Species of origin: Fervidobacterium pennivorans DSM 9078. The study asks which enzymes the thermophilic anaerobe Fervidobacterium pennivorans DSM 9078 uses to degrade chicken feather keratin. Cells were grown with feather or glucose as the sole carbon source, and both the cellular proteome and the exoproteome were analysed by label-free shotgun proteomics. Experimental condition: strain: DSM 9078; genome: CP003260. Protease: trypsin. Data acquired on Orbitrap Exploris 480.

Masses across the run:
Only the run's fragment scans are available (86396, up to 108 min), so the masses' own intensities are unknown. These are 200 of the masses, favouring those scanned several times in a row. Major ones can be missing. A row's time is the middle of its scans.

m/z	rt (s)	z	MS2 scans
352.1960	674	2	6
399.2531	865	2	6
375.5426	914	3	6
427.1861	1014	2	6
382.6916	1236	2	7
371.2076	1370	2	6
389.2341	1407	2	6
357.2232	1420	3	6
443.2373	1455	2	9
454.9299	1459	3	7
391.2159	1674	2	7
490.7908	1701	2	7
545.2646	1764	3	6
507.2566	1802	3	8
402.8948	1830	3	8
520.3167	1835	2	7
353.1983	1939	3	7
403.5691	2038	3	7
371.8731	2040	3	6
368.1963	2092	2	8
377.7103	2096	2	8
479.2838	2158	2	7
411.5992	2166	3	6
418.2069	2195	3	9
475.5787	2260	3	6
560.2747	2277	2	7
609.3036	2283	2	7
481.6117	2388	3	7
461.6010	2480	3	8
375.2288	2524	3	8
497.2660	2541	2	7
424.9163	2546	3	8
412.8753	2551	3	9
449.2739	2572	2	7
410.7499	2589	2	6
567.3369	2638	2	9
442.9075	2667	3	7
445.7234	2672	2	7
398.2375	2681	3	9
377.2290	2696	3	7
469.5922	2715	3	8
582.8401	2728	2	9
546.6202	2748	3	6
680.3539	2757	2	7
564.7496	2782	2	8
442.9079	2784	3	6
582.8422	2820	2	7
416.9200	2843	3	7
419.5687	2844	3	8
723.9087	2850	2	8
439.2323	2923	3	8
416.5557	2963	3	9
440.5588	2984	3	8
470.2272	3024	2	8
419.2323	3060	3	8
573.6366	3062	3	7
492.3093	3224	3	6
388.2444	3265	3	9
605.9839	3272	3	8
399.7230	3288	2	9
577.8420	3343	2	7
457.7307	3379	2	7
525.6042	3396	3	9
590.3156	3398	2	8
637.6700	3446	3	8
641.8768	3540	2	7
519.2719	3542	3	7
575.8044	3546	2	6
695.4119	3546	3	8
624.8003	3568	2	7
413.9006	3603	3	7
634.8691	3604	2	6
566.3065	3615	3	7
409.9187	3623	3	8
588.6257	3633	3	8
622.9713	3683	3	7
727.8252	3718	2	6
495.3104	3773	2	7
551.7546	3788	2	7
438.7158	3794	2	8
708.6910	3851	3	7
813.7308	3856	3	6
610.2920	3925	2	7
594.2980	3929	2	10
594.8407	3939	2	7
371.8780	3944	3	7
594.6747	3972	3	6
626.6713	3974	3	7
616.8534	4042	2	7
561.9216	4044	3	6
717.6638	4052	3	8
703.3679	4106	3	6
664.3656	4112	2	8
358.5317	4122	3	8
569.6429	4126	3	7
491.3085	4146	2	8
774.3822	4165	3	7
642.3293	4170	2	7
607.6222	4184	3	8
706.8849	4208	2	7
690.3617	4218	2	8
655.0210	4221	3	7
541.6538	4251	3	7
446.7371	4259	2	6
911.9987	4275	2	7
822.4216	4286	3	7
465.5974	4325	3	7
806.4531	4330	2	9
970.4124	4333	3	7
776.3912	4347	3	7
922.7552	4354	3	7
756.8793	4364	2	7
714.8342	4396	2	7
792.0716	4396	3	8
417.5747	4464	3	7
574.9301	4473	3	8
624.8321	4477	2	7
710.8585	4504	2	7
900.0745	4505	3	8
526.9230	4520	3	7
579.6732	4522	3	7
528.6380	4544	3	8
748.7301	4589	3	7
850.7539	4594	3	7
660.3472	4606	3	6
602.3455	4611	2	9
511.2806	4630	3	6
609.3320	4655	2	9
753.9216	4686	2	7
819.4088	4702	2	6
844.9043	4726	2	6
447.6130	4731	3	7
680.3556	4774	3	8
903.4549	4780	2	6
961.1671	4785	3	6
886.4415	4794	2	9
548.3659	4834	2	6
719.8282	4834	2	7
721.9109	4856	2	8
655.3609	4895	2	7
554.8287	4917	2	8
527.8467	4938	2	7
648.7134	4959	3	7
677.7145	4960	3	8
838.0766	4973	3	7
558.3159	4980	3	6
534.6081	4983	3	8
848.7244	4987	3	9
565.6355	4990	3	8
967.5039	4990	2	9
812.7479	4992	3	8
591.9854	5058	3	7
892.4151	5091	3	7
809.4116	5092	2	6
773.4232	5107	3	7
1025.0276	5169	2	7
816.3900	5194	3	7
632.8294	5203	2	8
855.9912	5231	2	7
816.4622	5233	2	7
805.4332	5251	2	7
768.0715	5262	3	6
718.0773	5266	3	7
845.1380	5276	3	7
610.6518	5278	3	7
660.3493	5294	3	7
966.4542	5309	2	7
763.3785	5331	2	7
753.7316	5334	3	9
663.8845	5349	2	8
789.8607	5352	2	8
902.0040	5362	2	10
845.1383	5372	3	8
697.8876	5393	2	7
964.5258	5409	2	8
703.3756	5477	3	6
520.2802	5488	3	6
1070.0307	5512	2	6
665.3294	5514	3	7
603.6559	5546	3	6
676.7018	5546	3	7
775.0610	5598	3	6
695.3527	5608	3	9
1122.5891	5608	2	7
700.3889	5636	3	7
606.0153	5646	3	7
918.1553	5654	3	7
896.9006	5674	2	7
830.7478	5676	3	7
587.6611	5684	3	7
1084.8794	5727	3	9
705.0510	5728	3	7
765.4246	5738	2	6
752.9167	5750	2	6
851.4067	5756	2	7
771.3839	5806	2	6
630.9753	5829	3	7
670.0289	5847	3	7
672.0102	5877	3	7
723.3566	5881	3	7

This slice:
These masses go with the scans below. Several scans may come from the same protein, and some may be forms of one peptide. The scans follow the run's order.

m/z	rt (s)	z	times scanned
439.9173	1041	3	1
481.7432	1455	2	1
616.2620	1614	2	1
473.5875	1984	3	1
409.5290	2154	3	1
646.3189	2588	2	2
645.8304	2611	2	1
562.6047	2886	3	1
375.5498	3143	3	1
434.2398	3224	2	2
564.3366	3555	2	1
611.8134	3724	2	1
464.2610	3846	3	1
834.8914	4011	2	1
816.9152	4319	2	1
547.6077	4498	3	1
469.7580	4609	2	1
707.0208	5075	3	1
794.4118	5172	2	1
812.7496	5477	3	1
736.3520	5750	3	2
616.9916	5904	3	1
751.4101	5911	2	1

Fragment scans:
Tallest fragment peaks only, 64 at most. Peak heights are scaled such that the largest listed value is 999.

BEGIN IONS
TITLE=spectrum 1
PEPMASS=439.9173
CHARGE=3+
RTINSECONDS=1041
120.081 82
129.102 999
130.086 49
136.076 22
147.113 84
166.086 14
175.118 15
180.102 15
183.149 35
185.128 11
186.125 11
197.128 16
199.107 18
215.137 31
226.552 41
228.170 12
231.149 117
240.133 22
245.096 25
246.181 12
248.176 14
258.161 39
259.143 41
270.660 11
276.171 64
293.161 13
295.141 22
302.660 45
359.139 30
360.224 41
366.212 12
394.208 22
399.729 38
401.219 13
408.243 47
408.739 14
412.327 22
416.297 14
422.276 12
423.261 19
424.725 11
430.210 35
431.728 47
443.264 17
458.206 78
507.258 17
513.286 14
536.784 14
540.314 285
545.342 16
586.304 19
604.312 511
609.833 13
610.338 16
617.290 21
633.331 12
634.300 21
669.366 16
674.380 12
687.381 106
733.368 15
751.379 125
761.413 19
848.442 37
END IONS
Marked peaks: 147.113: y1, 416.297: y3, 545.342: y4, 674.380: y5, 761.413: y6, 848.442: y7, 424.725: y7^2+, 609.833: y10^2+, 228.170: b2, 129.102: y1-H2O, 130.086: y1-NH3, 536.784: y9-H2O^2+, 610.338: y10^2+ isotope
Candidate sequences:
1) VKEISSEEIRK [secure, 99%]
Source protein: Adenine specific DNA methylase Mod (Ferpe_0568, H9UB09)
Probable co-eluting peptide: KFPM(+15.99)NVK [z=2] - 246.181: y2, 276.171: b2, 360.224: y3, 507.258: y4, 604.312: y5, 634.300: b5, 733.368: b6, 751.379: y6

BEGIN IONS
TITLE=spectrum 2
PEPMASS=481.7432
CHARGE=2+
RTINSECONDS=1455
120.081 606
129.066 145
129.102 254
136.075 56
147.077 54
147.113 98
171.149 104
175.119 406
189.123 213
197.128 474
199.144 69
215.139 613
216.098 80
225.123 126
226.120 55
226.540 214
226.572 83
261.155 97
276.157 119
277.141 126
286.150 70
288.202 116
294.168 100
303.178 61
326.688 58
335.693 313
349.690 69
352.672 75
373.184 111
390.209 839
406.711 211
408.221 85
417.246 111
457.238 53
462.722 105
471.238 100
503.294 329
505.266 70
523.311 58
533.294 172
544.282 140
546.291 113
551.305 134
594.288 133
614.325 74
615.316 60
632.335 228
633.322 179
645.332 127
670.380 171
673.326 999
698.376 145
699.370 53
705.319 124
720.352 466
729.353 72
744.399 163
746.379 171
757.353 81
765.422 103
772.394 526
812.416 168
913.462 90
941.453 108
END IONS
Marked peaks: 175.119: y1, 288.202: y2, 417.246: y3, 546.291: y4, 633.322: y5, 720.352: y6, 615.316: y5-H2O, 408.221: y7-H2O^2+, 225.123: b2-H2O, 215.139: a2
Candidate sequences:
1) EISSEEIR [secure, 99%]
Source protein: Adenine specific DNA methylase Mod (Ferpe_0568, H9UB09)
Probable co-eluting peptide: HRIGSFNEISQR [z=3] - 294.168: b2, 303.178: y2, 390.209: y3, 503.294: y4, 551.305: b5, 632.335: y5, 698.376: b6, 746.379: y6, 812.416: b7, 941.453: b8

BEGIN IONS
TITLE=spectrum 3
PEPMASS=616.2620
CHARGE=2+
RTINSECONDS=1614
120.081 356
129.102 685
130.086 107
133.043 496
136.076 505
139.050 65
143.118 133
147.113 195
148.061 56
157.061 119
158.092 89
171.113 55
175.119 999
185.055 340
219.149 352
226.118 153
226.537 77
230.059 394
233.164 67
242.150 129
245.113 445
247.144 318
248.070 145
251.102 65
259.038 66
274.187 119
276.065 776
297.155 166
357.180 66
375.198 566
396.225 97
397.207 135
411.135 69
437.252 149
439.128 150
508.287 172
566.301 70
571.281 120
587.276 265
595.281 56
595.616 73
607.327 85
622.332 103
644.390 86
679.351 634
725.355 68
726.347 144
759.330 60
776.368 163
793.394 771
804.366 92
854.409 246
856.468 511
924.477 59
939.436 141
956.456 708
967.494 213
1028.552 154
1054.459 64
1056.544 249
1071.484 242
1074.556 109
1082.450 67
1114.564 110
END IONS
Marked peaks: 175.119: y1, 274.187: y2, 437.252: y3, 508.287: y4, 622.332: y5, 679.351: y6, 793.394: y7, 956.456: y8, 1071.484: y9, 276.065: b2, 439.128: b3, 158.092: y1-NH3, 776.368: y7-NH3, 939.436: y8-NH3, 1054.459: y9-NH3, 133.043: a1, 248.070: a2, 411.135: a3, 136.076: Y immonium
Candidate sequences:
1) C(+57.02)DYNGNAYVR [secure, 99%]
Source protein: Adenine specific DNA methylase Mod (Ferpe_0568, H9UB09)

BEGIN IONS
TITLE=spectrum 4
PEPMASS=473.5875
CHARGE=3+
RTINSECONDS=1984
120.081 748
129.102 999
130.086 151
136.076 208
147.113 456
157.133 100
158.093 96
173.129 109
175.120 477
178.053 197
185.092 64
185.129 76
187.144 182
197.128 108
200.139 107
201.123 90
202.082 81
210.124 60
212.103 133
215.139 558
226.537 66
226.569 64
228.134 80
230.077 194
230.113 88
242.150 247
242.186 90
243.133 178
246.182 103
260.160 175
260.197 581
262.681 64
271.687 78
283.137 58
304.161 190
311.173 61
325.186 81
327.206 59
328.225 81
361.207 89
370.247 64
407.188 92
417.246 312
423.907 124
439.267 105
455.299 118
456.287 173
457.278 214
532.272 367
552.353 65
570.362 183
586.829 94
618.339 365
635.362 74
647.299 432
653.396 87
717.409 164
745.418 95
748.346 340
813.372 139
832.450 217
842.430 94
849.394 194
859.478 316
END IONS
Marked peaks: 175.120: y1, 304.161: y2, 417.246: y3, 532.272: y4, 647.299: y5, 748.346: y6, 849.394: y7, 242.186: b2, 370.247: b3, 457.278: b4, 570.362: b5, 158.093: y1-NH3, 439.267: b4-H2O, 552.353: b5-H2O, 653.396: b6-H2O, 327.206: b6-H2O^2+
Candidate sequences:
1) KLQSITTDDIER [secure, 99%]
Source protein: Adenine specific DNA methylase Mod (Ferpe_0568, H9UB09)

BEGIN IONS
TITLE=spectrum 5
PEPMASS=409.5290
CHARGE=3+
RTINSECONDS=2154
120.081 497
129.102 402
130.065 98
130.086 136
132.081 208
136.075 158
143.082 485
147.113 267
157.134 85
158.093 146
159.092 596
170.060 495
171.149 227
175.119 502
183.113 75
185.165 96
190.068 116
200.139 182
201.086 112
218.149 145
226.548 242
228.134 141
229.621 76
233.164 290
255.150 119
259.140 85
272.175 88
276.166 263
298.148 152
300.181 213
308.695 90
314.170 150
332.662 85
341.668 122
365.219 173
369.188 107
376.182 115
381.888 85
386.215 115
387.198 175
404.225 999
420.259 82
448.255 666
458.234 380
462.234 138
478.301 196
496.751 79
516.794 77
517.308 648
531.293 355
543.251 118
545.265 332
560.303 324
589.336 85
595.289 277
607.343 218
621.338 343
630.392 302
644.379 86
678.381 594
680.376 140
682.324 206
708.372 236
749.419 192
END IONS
Marked peaks: 175.119: y1, 458.234: y4, 229.621: y4^2+, 341.668: y6^2+, 682.324: b5, 158.093: y1-NH3, 332.662: y6-H2O^2+, 272.175: a2, 386.215: a3, 159.092: W immonium
Candidate sequences:
1) WLNMHSPGER [probable, 90%]
Source protein: Adenine specific DNA methylase Mod (Ferpe_0568, H9UB09)
Probable co-eluting peptide: KGYVM(+15.99)ILQTR [z=3] - 276.166: y2, 404.225: y3, 448.255: b4, 517.308: y4, 595.289: b5, 630.392: y5, 708.372: b6

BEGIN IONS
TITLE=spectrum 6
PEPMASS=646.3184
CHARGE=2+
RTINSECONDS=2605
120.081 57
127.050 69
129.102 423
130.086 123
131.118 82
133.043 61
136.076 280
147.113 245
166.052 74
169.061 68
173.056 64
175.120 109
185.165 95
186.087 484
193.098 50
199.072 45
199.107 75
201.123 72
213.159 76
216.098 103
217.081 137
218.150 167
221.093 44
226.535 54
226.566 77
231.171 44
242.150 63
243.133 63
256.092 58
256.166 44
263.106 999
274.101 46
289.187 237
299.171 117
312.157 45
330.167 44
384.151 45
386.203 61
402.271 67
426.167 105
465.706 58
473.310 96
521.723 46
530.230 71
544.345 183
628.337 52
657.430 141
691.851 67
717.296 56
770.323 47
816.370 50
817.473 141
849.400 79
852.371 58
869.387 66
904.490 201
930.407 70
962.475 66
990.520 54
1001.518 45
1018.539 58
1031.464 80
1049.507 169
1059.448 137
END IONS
Marked peaks: 175.120: y1, 849.400: y7, 962.475: y8, 1049.507: y9, 243.133: b2, 330.167: b3, 312.157: b3-H2O
Candidate sequences:
1) LESITTDDIER [uncertain, 40%]
Source protein: Adenine specific DNA methylase Mod (Ferpe_0568, H9UB09) (or a close relative), if the peptide is right

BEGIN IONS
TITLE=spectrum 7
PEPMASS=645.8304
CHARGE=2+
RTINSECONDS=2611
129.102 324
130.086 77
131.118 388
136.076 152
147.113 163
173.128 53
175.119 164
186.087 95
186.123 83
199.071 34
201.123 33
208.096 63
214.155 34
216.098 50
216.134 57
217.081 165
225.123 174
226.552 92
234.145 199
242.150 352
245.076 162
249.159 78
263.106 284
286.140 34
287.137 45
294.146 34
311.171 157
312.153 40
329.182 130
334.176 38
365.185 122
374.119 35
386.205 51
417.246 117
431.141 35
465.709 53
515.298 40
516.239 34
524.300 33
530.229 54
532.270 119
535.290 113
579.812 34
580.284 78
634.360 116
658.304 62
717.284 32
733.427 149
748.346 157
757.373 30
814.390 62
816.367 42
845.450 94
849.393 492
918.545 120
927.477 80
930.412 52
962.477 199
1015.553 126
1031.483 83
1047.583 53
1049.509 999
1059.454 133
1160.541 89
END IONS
Relative to scan 4, this peptide measures about 128.09 Da lighter. Shared peaks include scan 4's y1, y3, y4, y6 and y7. Shifted by that mass: that scan's b3 to 242.150 (b2 here), b4 to 329.182 (b3 here).
Marked peaks: 175.119: y1, 417.246: y3, 532.270: y4, 748.346: y6, 849.393: y7, 962.477: y8, 1049.509: y9, 242.150: b2, 329.182: b3, 287.137: y2-NH3, 1160.541: y10-NH3, 580.284: y10-H2O^2+, 225.123: b2-NH3, 311.171: b3-H2O, 312.153: b3-NH3, 214.155: a2, 173.128: internal SI-CO, 199.071: internal TD-H2O, 201.123: internal SI, 216.098: internal QS, 217.081: internal TD
Candidate sequences:
1) LQSITTDDIER [secure, 99%]
Source protein: Adenine specific DNA methylase Mod (Ferpe_0568, H9UB09)

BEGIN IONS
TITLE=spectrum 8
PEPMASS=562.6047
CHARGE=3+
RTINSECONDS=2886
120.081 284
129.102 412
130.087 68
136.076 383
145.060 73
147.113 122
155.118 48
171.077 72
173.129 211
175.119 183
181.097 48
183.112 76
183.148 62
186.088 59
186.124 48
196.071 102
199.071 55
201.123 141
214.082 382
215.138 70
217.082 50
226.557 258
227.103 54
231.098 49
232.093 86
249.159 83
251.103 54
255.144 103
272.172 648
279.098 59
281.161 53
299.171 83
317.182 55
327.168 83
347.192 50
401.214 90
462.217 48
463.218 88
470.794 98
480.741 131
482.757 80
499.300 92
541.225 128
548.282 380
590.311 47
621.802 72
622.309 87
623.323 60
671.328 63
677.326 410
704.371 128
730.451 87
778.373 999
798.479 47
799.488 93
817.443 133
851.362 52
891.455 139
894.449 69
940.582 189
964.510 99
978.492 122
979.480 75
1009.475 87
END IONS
Marked peaks: 147.113: y1, 347.192: y3, 462.217: y4, 590.311: y5, 817.443: y7, 964.510: y8, 482.757: y8^2+, 621.802: y10^2+, 671.328: y11^2+, 129.102: y1-H2O, 130.087: y1-NH3, 199.071: b2-NH3, 541.225: b5-H2O, 851.362: b7-H2O, 120.081: F immonium, 136.076: Y immonium, 622.309: y10^2+ isotope
Candidate sequences:
1) QSEVDYFINKDAEK [secure, 99%]
Source protein: Adenine specific DNA methylase Mod (Ferpe_0568, H9UB09)
Probable co-eluting peptide: GSSLTEFEPR [z=2] - 145.060: b2, 175.119: y1, 232.093: b3, 272.172: y2, 401.214: y3, 548.282: y4, 677.326: y5, 778.373: y6, 891.455: y7, 978.492: y8

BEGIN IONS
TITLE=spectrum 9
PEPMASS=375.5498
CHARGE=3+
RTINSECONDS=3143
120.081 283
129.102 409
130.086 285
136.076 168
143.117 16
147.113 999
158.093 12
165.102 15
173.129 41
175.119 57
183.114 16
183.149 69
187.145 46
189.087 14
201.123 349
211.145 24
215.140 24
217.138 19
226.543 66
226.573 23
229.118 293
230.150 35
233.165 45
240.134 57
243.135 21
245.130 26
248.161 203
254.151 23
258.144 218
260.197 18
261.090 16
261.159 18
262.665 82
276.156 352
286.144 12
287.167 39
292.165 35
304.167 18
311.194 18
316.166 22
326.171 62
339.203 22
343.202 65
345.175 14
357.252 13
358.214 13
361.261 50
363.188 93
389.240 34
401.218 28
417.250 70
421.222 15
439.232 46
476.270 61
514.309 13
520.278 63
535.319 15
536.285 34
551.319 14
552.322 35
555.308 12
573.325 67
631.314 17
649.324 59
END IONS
Marked peaks: 147.113: y1, 248.161: y2, 363.188: y3, 476.270: y4, 573.325: y5, 287.167: y5^2+, 292.165: b2, 439.232: b3, 552.322: b4, 129.102: y1-H2O, 130.086: y1-NH3, 230.150: y2-H2O, 345.175: y3-H2O, 555.308: y5-H2O, 421.222: b3-H2O, 183.149: internal LP-CO, 201.123: internal ID-CO, 211.145: internal LP, 229.118: internal ID, 233.165: internal FL-CO, 261.159: internal FL, 326.171: internal PID, 358.214: internal FLP, 120.081: F immonium, 136.076: Y immonium
Candidate sequences:
1) YKFLPIDTK [secure, 99%]
Source protein: Adenine specific DNA methylase Mod (Ferpe_0568, H9UB09)

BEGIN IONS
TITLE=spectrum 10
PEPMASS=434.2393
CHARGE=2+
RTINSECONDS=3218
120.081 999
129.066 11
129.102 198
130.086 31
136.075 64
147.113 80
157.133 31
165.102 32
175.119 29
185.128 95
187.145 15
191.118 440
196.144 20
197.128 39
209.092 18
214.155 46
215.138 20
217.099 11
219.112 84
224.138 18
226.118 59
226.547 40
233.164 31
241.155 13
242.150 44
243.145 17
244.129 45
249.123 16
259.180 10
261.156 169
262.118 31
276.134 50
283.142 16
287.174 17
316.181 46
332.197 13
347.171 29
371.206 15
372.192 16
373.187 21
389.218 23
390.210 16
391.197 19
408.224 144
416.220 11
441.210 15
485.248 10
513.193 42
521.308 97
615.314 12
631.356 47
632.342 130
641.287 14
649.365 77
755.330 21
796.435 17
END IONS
Marked peaks: 147.113: y1, 261.156: y2, 408.224: y3, 521.308: y4, 649.365: y5, 796.435: y6, 219.112: b2, 347.171: b3, 129.102: y1-H2O, 130.086: y1-NH3, 243.145: y2-H2O, 244.129: y2-NH3, 391.197: y3-NH3, 632.342: y5-NH3, 390.210: y6-NH3^2+, 191.118: a2, 214.155: internal QI-CO, 242.150: internal QI, 262.118: internal FN, 276.134: internal FQ, 389.218: internal FQI, 120.081: F immonium
Candidate sequences:
1) AFQIFNK [secure, 99%]
Source protein: Adenine specific DNA methylase Mod (Ferpe_0568, H9UB09)

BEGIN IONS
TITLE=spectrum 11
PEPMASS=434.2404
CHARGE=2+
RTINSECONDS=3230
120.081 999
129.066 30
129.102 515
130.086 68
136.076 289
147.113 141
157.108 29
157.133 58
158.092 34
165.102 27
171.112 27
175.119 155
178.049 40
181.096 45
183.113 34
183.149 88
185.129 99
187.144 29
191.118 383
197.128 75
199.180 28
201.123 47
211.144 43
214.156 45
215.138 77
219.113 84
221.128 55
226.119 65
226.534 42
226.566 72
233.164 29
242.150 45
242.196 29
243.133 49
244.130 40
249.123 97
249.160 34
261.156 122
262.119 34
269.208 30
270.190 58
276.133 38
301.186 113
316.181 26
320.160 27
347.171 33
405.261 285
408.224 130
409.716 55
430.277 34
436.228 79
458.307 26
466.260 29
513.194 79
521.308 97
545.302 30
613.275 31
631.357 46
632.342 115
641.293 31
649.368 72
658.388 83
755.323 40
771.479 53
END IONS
The same precursor as scan 10 and at about the same time. Shared peaks include scan 10's b2, b3, y1, y2, y3, y4 and y5.
Marked peaks: 147.113: y1, 261.156: y2, 408.224: y3, 521.308: y4, 649.368: y5, 219.113: b2, 347.171: b3, 129.102: y1-H2O, 130.086: y1-NH3, 244.130: y2-NH3, 632.342: y5-NH3, 191.118: a2, 120.081: F immonium
Candidate sequences:
1) AFQIFNK [secure, 99%]
Source protein: Adenine specific DNA methylase Mod (Ferpe_0568, H9UB09)

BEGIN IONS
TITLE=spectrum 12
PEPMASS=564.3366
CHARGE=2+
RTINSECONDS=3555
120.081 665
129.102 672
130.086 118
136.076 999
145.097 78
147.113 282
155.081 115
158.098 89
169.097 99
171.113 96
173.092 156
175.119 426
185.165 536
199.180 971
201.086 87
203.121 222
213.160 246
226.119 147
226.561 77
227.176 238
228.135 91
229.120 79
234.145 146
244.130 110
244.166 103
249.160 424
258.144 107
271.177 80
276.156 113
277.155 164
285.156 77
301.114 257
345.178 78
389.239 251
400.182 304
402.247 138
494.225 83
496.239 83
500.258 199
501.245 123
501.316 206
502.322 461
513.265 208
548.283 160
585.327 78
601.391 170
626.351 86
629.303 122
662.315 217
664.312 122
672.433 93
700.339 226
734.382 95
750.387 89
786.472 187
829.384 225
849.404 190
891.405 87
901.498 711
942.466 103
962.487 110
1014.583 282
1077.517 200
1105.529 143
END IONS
Marked peaks: 147.113: y1, 276.156: y2, 389.239: y3, 502.322: y4, 601.391: y5, 672.433: y6, 786.472: y7, 901.498: y8, 1014.583: y9, 227.176: b2, 626.351: b6, 129.102: y1-H2O, 130.086: y1-NH3, 258.144: y2-H2O, 199.180: a2, 285.156: internal NAV, 301.114: internal DNA, 400.182: internal DNAV
Candidate sequences:
1) ILDNAVILEK [secure, 99%]
Source protein: Adenine specific DNA methylase Mod (Ferpe_0568, H9UB09)
Probable co-eluting peptide: MVDKLYIEAQYYR [z=3] - 175.119: y1, 501.245: y3, 629.303: y4, 700.339: y5, 750.387: b6, 829.384: y6, 942.466: y7, 1105.529: y8

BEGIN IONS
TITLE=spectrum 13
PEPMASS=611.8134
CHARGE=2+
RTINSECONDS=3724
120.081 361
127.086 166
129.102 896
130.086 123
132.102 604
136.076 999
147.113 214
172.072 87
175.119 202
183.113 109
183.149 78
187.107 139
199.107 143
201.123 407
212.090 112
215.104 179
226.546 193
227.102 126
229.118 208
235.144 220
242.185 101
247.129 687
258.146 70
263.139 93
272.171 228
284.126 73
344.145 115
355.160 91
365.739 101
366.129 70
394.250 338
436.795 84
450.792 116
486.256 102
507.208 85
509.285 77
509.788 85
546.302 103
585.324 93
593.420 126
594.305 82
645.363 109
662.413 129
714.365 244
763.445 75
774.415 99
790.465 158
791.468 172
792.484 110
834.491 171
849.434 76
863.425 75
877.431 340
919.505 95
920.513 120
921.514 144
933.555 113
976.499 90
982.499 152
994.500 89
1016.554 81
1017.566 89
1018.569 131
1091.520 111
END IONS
Marked peaks: 132.102: y1, 247.129: y2, 242.185: b2, 486.256: b4, 585.324: b5, 714.365: b6, 877.431: b7, 976.499: b8, 1091.520: b9, 229.118: y2-H2O, 849.434: a7, 344.145: internal EDV, 507.208: internal DVEY, 136.076: Y immonium
Candidate sequences:
1) IKEDVEYVDL [secure, 99%]
Source protein: Adenine specific DNA methylase Mod (Ferpe_0568, H9UB09)

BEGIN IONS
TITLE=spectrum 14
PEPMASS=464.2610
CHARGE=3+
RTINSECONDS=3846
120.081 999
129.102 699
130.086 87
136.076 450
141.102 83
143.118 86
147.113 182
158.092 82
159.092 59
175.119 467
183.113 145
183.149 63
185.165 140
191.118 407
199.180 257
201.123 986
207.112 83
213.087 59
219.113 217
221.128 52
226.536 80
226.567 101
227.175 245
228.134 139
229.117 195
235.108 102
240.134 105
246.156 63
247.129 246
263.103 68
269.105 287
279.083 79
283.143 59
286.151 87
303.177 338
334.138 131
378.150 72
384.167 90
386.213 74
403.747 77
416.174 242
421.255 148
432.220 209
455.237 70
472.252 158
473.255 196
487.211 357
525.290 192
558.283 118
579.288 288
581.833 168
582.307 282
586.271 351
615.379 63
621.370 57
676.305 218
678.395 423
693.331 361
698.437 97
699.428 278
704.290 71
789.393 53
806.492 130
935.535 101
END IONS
Marked peaks: 175.119: y1, 421.255: y3, 621.370: y5, 678.395: y6, 806.492: y7, 403.747: y7^2+, 935.535: y8, 525.290: y9^2+, 581.833: y10^2+, 229.117: b2, 158.092: y1-NH3, 201.123: a2, 120.081: F immonium
Candidate sequences:
1) DLLNEKGSIFVR [secure, 99%]
Source protein: Adenine specific DNA methylase Mod (Ferpe_0568, H9UB09)
Probable co-eluting peptide: MHFAVINFEQR [z=3] - 269.105: b2, 303.177: y2, 416.174: b3, 432.220: y3, 487.211: b4, 579.288: y4, 693.331: y5

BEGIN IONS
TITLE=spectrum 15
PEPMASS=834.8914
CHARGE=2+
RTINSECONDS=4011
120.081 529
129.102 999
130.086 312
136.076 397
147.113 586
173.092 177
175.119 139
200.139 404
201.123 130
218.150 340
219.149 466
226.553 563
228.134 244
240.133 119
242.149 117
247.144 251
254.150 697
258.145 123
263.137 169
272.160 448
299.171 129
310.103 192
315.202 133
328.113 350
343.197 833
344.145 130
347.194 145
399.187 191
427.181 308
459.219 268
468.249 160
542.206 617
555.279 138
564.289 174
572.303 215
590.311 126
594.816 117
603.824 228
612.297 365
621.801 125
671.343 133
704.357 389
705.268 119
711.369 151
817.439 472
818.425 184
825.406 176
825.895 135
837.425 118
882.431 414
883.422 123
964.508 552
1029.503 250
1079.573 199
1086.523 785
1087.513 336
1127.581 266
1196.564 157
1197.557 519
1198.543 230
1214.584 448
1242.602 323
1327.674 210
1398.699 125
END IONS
Against scan 8, the neutral mass is about 17.02 Da lighter. The peaks in common include scan 8's y1, y3, y5, y7, y8, y10^2+ and y11^2+.
Marked peaks: 147.113: y1, 347.194: y3, 590.311: y5, 704.357: y6, 817.439: y7, 964.508: y8, 1127.581: y9, 564.289: y9^2+, 1242.602: y10, 621.801: y10^2+, 671.343: y11^2+, 328.113: b3, 427.181: b4, 542.206: b5, 705.268: b6, 129.102: y1-H2O, 130.086: y1-NH3, 258.145: y2-H2O, 572.303: y5-H2O, 555.279: y9-H2O^2+, 310.103: b3-H2O, 399.187: a4, 825.895: prec-H2O^2+, 344.145: internal EVD, 120.081: F immonium, 136.076: Y immonium
Candidate sequences:
1) (-17.03)-QSEVDYFINKDAEK [secure, 98%]
Source protein: Adenine specific DNA methylase Mod (Ferpe_0568, H9UB09)

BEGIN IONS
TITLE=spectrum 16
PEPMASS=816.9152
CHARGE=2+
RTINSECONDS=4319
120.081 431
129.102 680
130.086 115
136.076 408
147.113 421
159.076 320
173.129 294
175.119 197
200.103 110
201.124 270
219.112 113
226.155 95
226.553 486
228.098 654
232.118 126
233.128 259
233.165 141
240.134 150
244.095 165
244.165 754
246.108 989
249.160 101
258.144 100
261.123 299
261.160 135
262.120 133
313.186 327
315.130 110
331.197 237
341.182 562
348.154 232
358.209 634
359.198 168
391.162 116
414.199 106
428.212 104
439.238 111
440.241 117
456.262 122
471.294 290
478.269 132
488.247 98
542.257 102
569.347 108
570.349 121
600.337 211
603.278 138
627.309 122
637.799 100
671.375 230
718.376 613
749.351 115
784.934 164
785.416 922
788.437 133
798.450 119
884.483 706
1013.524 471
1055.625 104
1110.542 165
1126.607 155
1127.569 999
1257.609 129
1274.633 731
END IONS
Marked peaks: 147.113: y1, 244.165: y2, 358.209: y3, 471.294: y4, 600.337: y5, 671.375: y6, 785.416: y7, 884.483: y8, 1013.524: y9, 1127.569: y10, 1274.633: y11, 159.076: b2, 246.108: b3, 359.198: b4, 749.351: b7, 129.102: y1-H2O, 130.086: y1-NH3, 226.155: y2-H2O, 1110.542: y10-NH3, 228.098: b3-H2O, 341.182: b4-H2O, 488.247: b5-H2O, 603.278: b6-NH3, 1257.609: b12-H2O, 331.197: a4, 173.129: internal SL-CO, 201.124: internal SL, 233.165: internal LF-CO, 240.134: internal GSL-H2O, 244.095: internal NE, 258.144: internal GSL, 261.160: internal LF, 262.120: internal FN, 315.130: internal NAE, 391.162: internal FNE, 414.199: internal EVNA, 428.212: internal NAEI, 120.081: F immonium
Candidate sequences:
1) TGSLFNEVNAEINPK [secure, 99%]
Source protein: Adenine specific DNA methylase Mod (Ferpe_0568, H9UB09)

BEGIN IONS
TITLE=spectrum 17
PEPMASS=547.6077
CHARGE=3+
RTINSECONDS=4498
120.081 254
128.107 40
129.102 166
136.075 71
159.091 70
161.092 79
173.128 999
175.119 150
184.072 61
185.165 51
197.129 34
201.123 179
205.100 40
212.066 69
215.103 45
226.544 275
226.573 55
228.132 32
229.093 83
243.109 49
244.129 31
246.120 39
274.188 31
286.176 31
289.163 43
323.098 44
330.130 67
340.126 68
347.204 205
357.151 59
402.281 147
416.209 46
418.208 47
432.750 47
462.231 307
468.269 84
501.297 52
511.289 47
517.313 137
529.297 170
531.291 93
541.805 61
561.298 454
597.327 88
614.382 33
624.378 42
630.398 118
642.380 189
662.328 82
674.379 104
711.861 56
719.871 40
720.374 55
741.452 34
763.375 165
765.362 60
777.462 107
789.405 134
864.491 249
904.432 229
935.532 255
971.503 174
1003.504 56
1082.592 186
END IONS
Marked peaks: 175.119: y1, 289.163: y2, 418.208: y3, 531.291: y4, 662.328: y5, 763.375: y6, 765.362: b6, 136.075: Y immonium, 159.091: W immonium
Candidate sequences:
1) YKDATWITMLENR [probable, 90%]
Source protein: Adenine specific DNA methylase Mod (Ferpe_0568, H9UB09)

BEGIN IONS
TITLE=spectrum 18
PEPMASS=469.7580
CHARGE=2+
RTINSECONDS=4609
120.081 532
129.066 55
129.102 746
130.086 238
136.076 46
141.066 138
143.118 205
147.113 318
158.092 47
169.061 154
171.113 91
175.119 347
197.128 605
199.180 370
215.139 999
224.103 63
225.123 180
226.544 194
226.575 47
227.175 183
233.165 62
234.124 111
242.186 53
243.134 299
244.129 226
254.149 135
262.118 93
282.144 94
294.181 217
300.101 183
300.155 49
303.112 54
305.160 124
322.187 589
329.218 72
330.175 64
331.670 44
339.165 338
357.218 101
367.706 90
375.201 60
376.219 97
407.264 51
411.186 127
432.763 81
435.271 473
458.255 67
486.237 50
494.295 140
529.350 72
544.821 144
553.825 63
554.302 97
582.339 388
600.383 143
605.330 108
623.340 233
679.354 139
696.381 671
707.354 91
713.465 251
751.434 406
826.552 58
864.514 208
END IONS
Marked peaks: 175.119: y1, 322.187: y2, 435.271: y3, 582.339: y4, 696.381: y5, 243.134: b2, 158.092: y1-NH3, 305.160: y2-NH3, 679.354: y5-NH3, 225.123: b2-H2O, 339.165: b3-H2O, 486.237: b4-H2O, 215.139: a2, 234.124: internal NF-CO, 262.118: internal NF, 375.201: internal LNF, 120.081: F immonium
Candidate sequences:
1) ELNFIFR [secure, 99%]
Source protein: Adenine specific DNA methylase Mod (Ferpe_0568, H9UB09)
Probable co-eluting peptide: EGLEIIKESLFK [z=3] - 147.113: y1, 294.181: y2, 300.155: b3, 407.264: y3, 494.295: y4, 623.340: y5, 751.434: y6, 864.514: y7

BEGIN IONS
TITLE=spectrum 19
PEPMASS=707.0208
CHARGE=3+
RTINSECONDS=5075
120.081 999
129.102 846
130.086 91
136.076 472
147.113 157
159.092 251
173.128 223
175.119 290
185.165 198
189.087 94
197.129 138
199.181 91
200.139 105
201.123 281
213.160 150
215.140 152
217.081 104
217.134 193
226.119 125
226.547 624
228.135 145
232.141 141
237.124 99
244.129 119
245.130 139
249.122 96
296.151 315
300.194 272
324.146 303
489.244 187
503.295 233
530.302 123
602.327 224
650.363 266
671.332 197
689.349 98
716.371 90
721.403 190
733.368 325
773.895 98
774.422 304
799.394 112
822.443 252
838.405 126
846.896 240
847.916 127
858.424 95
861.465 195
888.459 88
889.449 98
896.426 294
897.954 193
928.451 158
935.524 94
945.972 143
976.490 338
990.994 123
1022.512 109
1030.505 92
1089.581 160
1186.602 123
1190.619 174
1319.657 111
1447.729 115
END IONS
Marked peaks: 175.119: y1, 232.141: y2, 489.244: y4, 602.327: y5, 733.368: y6, 861.465: y7, 976.490: y8, 1089.581: y9, 1190.619: y10, 1319.657: y11, 1447.729: y12, 773.895: y13^2+, 897.954: y15^2+, 990.994: y16^2+, 324.146: b2, 671.332: b5, 799.394: b6, 889.449: y15-NH3^2+, 296.151: a2, 120.081: F immonium, 159.092: W immonium
Candidate sequences:
1) HWTFVQETIDKMIQEGR selected as M+1 [secure, 99%]
Source protein: Adenine specific DNA methylase Mod (Ferpe_0568, H9UB09)

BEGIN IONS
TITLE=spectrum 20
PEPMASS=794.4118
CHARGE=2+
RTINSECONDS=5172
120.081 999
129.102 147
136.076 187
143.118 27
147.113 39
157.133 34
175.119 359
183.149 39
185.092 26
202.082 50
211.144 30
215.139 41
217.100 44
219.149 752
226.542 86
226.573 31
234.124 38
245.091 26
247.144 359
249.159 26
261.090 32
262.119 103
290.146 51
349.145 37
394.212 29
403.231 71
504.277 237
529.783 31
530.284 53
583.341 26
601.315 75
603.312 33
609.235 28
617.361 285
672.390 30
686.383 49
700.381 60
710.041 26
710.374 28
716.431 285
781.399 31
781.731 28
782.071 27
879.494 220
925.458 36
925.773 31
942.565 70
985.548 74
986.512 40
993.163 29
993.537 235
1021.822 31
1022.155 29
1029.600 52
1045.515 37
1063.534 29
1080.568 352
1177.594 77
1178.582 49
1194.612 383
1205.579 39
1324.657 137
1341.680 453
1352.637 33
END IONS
Marked peaks: 175.119: y1, 290.146: y2, 403.231: y3, 504.277: y4, 617.361: y5, 716.431: y6, 879.494: y7, 993.537: y8, 1080.568: y9, 1194.612: y10, 1341.680: y11, 247.144: b2, 394.212: b3, 1063.534: y9-NH3, 1177.594: y10-NH3, 1324.657: y11-NH3, 219.149: a2, 202.082: internal NS, 215.139: internal IT, 234.124: internal FN-CO, 262.119: internal FN, 120.081: F immonium, 136.076: Y immonium
Candidate sequences:
1) FVFNSNYVITLDR [secure, 99%]
Source protein: Adenine specific DNA methylase Mod (Ferpe_0568, H9UB09)

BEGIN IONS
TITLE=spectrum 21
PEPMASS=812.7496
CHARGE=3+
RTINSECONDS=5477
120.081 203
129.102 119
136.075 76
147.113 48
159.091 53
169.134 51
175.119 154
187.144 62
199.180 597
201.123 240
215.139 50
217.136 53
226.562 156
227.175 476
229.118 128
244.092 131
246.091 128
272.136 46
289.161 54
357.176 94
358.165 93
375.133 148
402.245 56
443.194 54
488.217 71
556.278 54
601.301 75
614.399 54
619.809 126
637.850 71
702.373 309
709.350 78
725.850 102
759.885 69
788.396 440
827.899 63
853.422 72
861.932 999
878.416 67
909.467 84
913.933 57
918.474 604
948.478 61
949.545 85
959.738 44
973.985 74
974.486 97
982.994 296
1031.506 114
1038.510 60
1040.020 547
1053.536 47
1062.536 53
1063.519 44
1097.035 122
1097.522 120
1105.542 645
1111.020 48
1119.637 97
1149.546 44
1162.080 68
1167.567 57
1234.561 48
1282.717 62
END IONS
Marked peaks: 175.119: y1, 289.161: y2, 402.245: y3, 614.399: y5, 637.850: y10^2+, 702.373: y11^2+, 759.885: y12^2+, 788.396: y13^2+, 861.932: y14^2+, 982.994: y16^2+, 1040.020: y17^2+, 1105.542: y18^2+, 1162.080: y19^2+, 227.175: b2, 601.301: b5, 918.474: b8, 272.136: y2-NH3, 853.422: y14-NH3^2+, 909.467: y15-H2O^2+, 973.985: y16-H2O^2+, 974.486: y16-NH3^2+, 1031.506: y17-NH3^2+, 199.180: a2, 244.092: internal NE, 246.091: internal MN, 357.176: internal NEI, 375.133: internal MNE, 488.217: internal LMNE, 120.081: F immonium
Candidate sequences:
1) LLMNEIFGDENFRNEIVINR [secure, 99%]
Source protein: Adenine specific DNA methylase Mod (Ferpe_0568, H9UB09)

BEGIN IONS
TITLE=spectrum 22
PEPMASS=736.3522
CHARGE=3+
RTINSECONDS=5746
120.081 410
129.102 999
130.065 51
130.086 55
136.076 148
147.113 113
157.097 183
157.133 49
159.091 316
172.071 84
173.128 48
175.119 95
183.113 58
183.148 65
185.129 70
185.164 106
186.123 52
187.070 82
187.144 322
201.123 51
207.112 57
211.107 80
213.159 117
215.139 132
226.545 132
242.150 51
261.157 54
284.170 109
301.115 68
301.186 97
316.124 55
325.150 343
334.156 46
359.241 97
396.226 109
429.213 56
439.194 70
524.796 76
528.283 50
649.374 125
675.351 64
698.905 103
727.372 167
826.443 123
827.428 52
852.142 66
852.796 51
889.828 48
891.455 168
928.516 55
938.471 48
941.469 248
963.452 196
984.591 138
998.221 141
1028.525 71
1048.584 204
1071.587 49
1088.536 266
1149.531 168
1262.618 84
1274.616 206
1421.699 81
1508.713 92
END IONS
Marked peaks: 147.113: y1, 284.170: y2, 207.112: y3^2+, 727.372: y6, 826.443: y7, 941.469: y8, 1088.536: y9, 1274.616: y10, 1508.713: y12, 157.097: b2, 130.086: y1-NH3, 439.194: b5-H2O, 129.102: a2, 172.071: internal NG, 173.128: internal LS-CO, 183.113: internal LS-H2O, 187.070: internal GE, 201.123: internal LS, 301.115: internal NGE, 334.156: internal FW, 120.081: F immonium, 159.091: W immonium
Candidate sequences:
1) GVNGEELSFWFDVSNLEHK [secure, 99%]
Source protein: Adenine specific DNA methylase Mod (Ferpe_0568, H9UB09)

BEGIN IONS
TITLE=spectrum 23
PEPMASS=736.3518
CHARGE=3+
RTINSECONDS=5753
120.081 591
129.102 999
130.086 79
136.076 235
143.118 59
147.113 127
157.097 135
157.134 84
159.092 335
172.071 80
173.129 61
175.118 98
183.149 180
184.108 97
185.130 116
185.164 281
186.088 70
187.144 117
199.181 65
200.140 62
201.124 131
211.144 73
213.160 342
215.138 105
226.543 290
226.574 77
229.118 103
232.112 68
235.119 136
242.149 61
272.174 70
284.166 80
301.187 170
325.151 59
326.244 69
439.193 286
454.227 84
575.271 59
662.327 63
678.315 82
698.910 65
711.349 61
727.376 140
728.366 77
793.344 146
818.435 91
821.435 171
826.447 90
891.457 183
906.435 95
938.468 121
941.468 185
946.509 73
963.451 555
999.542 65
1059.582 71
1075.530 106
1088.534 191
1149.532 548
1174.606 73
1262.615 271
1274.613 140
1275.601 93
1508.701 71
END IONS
The same precursor as scan 22 and at about the same time. Shared peaks include that scan's y1, y2, y6, y7, y8, y9, y10 and y12.
Marked peaks: 147.113: y1, 284.166: y2, 727.376: y6, 826.447: y7, 941.468: y8, 1088.534: y9, 1274.613: y10, 711.349: y11^2+, 1508.701: y12, 1075.530: y18^2+, 157.097: b2, 130.086: y1-NH3, 439.193: b5-H2O, 129.102: a2, 120.081: F immonium, 159.092: W immonium
Candidate sequences:
1) GVNGEELSFWFDVSNLEHK [secure, 99%]
Source protein: Adenine specific DNA methylase Mod (Ferpe_0568, H9UB09)

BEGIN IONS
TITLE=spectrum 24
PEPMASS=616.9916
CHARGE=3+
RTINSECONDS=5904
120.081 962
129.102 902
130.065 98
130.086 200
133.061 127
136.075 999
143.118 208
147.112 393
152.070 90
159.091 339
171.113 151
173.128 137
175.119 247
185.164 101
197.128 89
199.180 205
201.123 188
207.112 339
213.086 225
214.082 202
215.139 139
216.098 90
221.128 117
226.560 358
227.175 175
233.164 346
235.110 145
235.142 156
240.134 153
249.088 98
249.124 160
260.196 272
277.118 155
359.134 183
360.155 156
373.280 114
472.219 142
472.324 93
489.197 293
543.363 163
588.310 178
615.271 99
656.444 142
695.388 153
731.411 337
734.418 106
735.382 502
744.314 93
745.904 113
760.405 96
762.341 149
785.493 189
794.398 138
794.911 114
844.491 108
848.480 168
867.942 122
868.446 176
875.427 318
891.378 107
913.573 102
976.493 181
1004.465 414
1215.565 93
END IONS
Marked peaks: 147.112: y1, 260.196: y2, 373.280: y3, 731.411: y6, 844.491: y7, 794.398: y13^2+, 867.942: y14^2+, 760.405: b6, 875.427: b7, 1004.465: b8, 129.102: y1-H2O, 130.086: y1-NH3, 1215.565: b10-NH3, 233.164: a2, 359.134: internal DGW, 472.219: internal LDGW, 120.081: F immonium, 159.091: W immonium, 868.446: y14^2+ isotope
Candidate sequences:
1) LFDRLDDELDGWLIK selected as M+1 [secure, 99%]
Source protein: Adenine specific DNA methylase Mod (Ferpe_0568, H9UB09)

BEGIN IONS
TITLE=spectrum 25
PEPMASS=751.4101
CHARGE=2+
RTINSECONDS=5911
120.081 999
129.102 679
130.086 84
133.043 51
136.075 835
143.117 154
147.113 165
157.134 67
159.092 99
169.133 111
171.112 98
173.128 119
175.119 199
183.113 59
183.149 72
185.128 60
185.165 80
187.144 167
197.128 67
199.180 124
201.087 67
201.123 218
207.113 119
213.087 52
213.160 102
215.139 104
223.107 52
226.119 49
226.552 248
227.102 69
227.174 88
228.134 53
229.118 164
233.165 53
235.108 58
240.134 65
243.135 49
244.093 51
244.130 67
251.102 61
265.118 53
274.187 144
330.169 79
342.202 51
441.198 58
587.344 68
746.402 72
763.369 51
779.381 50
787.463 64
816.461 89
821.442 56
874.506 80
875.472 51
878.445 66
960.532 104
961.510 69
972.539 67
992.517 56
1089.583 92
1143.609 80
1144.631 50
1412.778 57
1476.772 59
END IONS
Marked peaks: 147.113: y1, 746.402: y7, 960.532: y9, 1089.583: y10, 229.118: b2, 342.202: b3, 129.102: y1-H2O, 130.086: y1-NH3, 201.123: a2
Candidate sequences:
1) IDIAETLSNVLGEK [probable, 90%]
Source protein: Adenine specific DNA methylase Mod (Ferpe_0568, H9UB09)

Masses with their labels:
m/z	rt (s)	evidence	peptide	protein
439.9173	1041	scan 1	VKEISSEEIRK	Adenine specific DNA methylase Mod (H9UB09)
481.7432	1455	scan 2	EISSEEIR	Adenine specific DNA methylase Mod (H9UB09)
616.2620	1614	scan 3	C(+57.02)DYNGNAYVR	Adenine specific DNA methylase Mod (H9UB09)
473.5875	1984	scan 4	KLQSITTDDIER	Adenine specific DNA methylase Mod (H9UB09)
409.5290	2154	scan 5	WLNMHSPGER	Adenine specific DNA methylase Mod (H9UB09)
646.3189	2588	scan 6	LESITTDDIER (only a guess)	Adenine specific DNA methylase Mod (H9UB09) (or a close relative), if the peptide is right
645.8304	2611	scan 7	LQSITTDDIER	Adenine specific DNA methylase Mod (H9UB09)
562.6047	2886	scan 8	QSEVDYFINKDAEK	Adenine specific DNA methylase Mod (H9UB09)
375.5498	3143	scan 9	YKFLPIDTK	Adenine specific DNA methylase Mod (H9UB09)
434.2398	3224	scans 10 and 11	AFQIFNK	Adenine specific DNA methylase Mod (H9UB09)
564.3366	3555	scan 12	ILDNAVILEK	Adenine specific DNA methylase Mod (H9UB09)
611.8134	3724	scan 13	IKEDVEYVDL	Adenine specific DNA methylase Mod (H9UB09)
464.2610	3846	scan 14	DLLNEKGSIFVR	Adenine specific DNA methylase Mod (H9UB09)
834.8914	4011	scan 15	(-17.03)-QSEVDYFINKDAEK	Adenine specific DNA methylase Mod (H9UB09)
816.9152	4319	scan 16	TGSLFNEVNAEINPK	Adenine specific DNA methylase Mod (H9UB09)
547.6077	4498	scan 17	YKDATWITMLENR	Adenine specific DNA methylase Mod (H9UB09)
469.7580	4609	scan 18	ELNFIFR	Adenine specific DNA methylase Mod (H9UB09)
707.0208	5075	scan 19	HWTFVQETIDKMIQEGR selected as M+1	Adenine specific DNA methylase Mod (H9UB09)
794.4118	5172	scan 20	FVFNSNYVITLDR	Adenine specific DNA methylase Mod (H9UB09)
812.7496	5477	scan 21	LLMNEIFGDENFRNEIVINR	Adenine specific DNA methylase Mod (H9UB09)
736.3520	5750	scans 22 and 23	GVNGEELSFWFDVSNLEHK	Adenine specific DNA methylase Mod (H9UB09)
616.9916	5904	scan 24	LFDRLDDELDGWLIK selected as M+1	Adenine specific DNA methylase Mod (H9UB09)
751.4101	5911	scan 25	IDIAETLSNVLGEK	Adenine specific DNA methylase Mod (H9UB09)

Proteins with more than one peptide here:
- Scans 1, 2, 3, 4, 5, 7, 8, 9, 10, 11, 12, 13, 14, 15, 16, 17, 18, 19, 20, 21, 22, 23, 24 and 25: 21 peptides of Adenine specific DNA methylase Mod (Ferpe_0568, H9UB09). These scans cover residues 135-153, 160-166, 200-243, 302-314, 361-384, 396-410, 451-463, 469-510, 552-561, 580-596, 599-608, 803-816 and 820-829 of its 849 residues. Scan 6 may belong here too.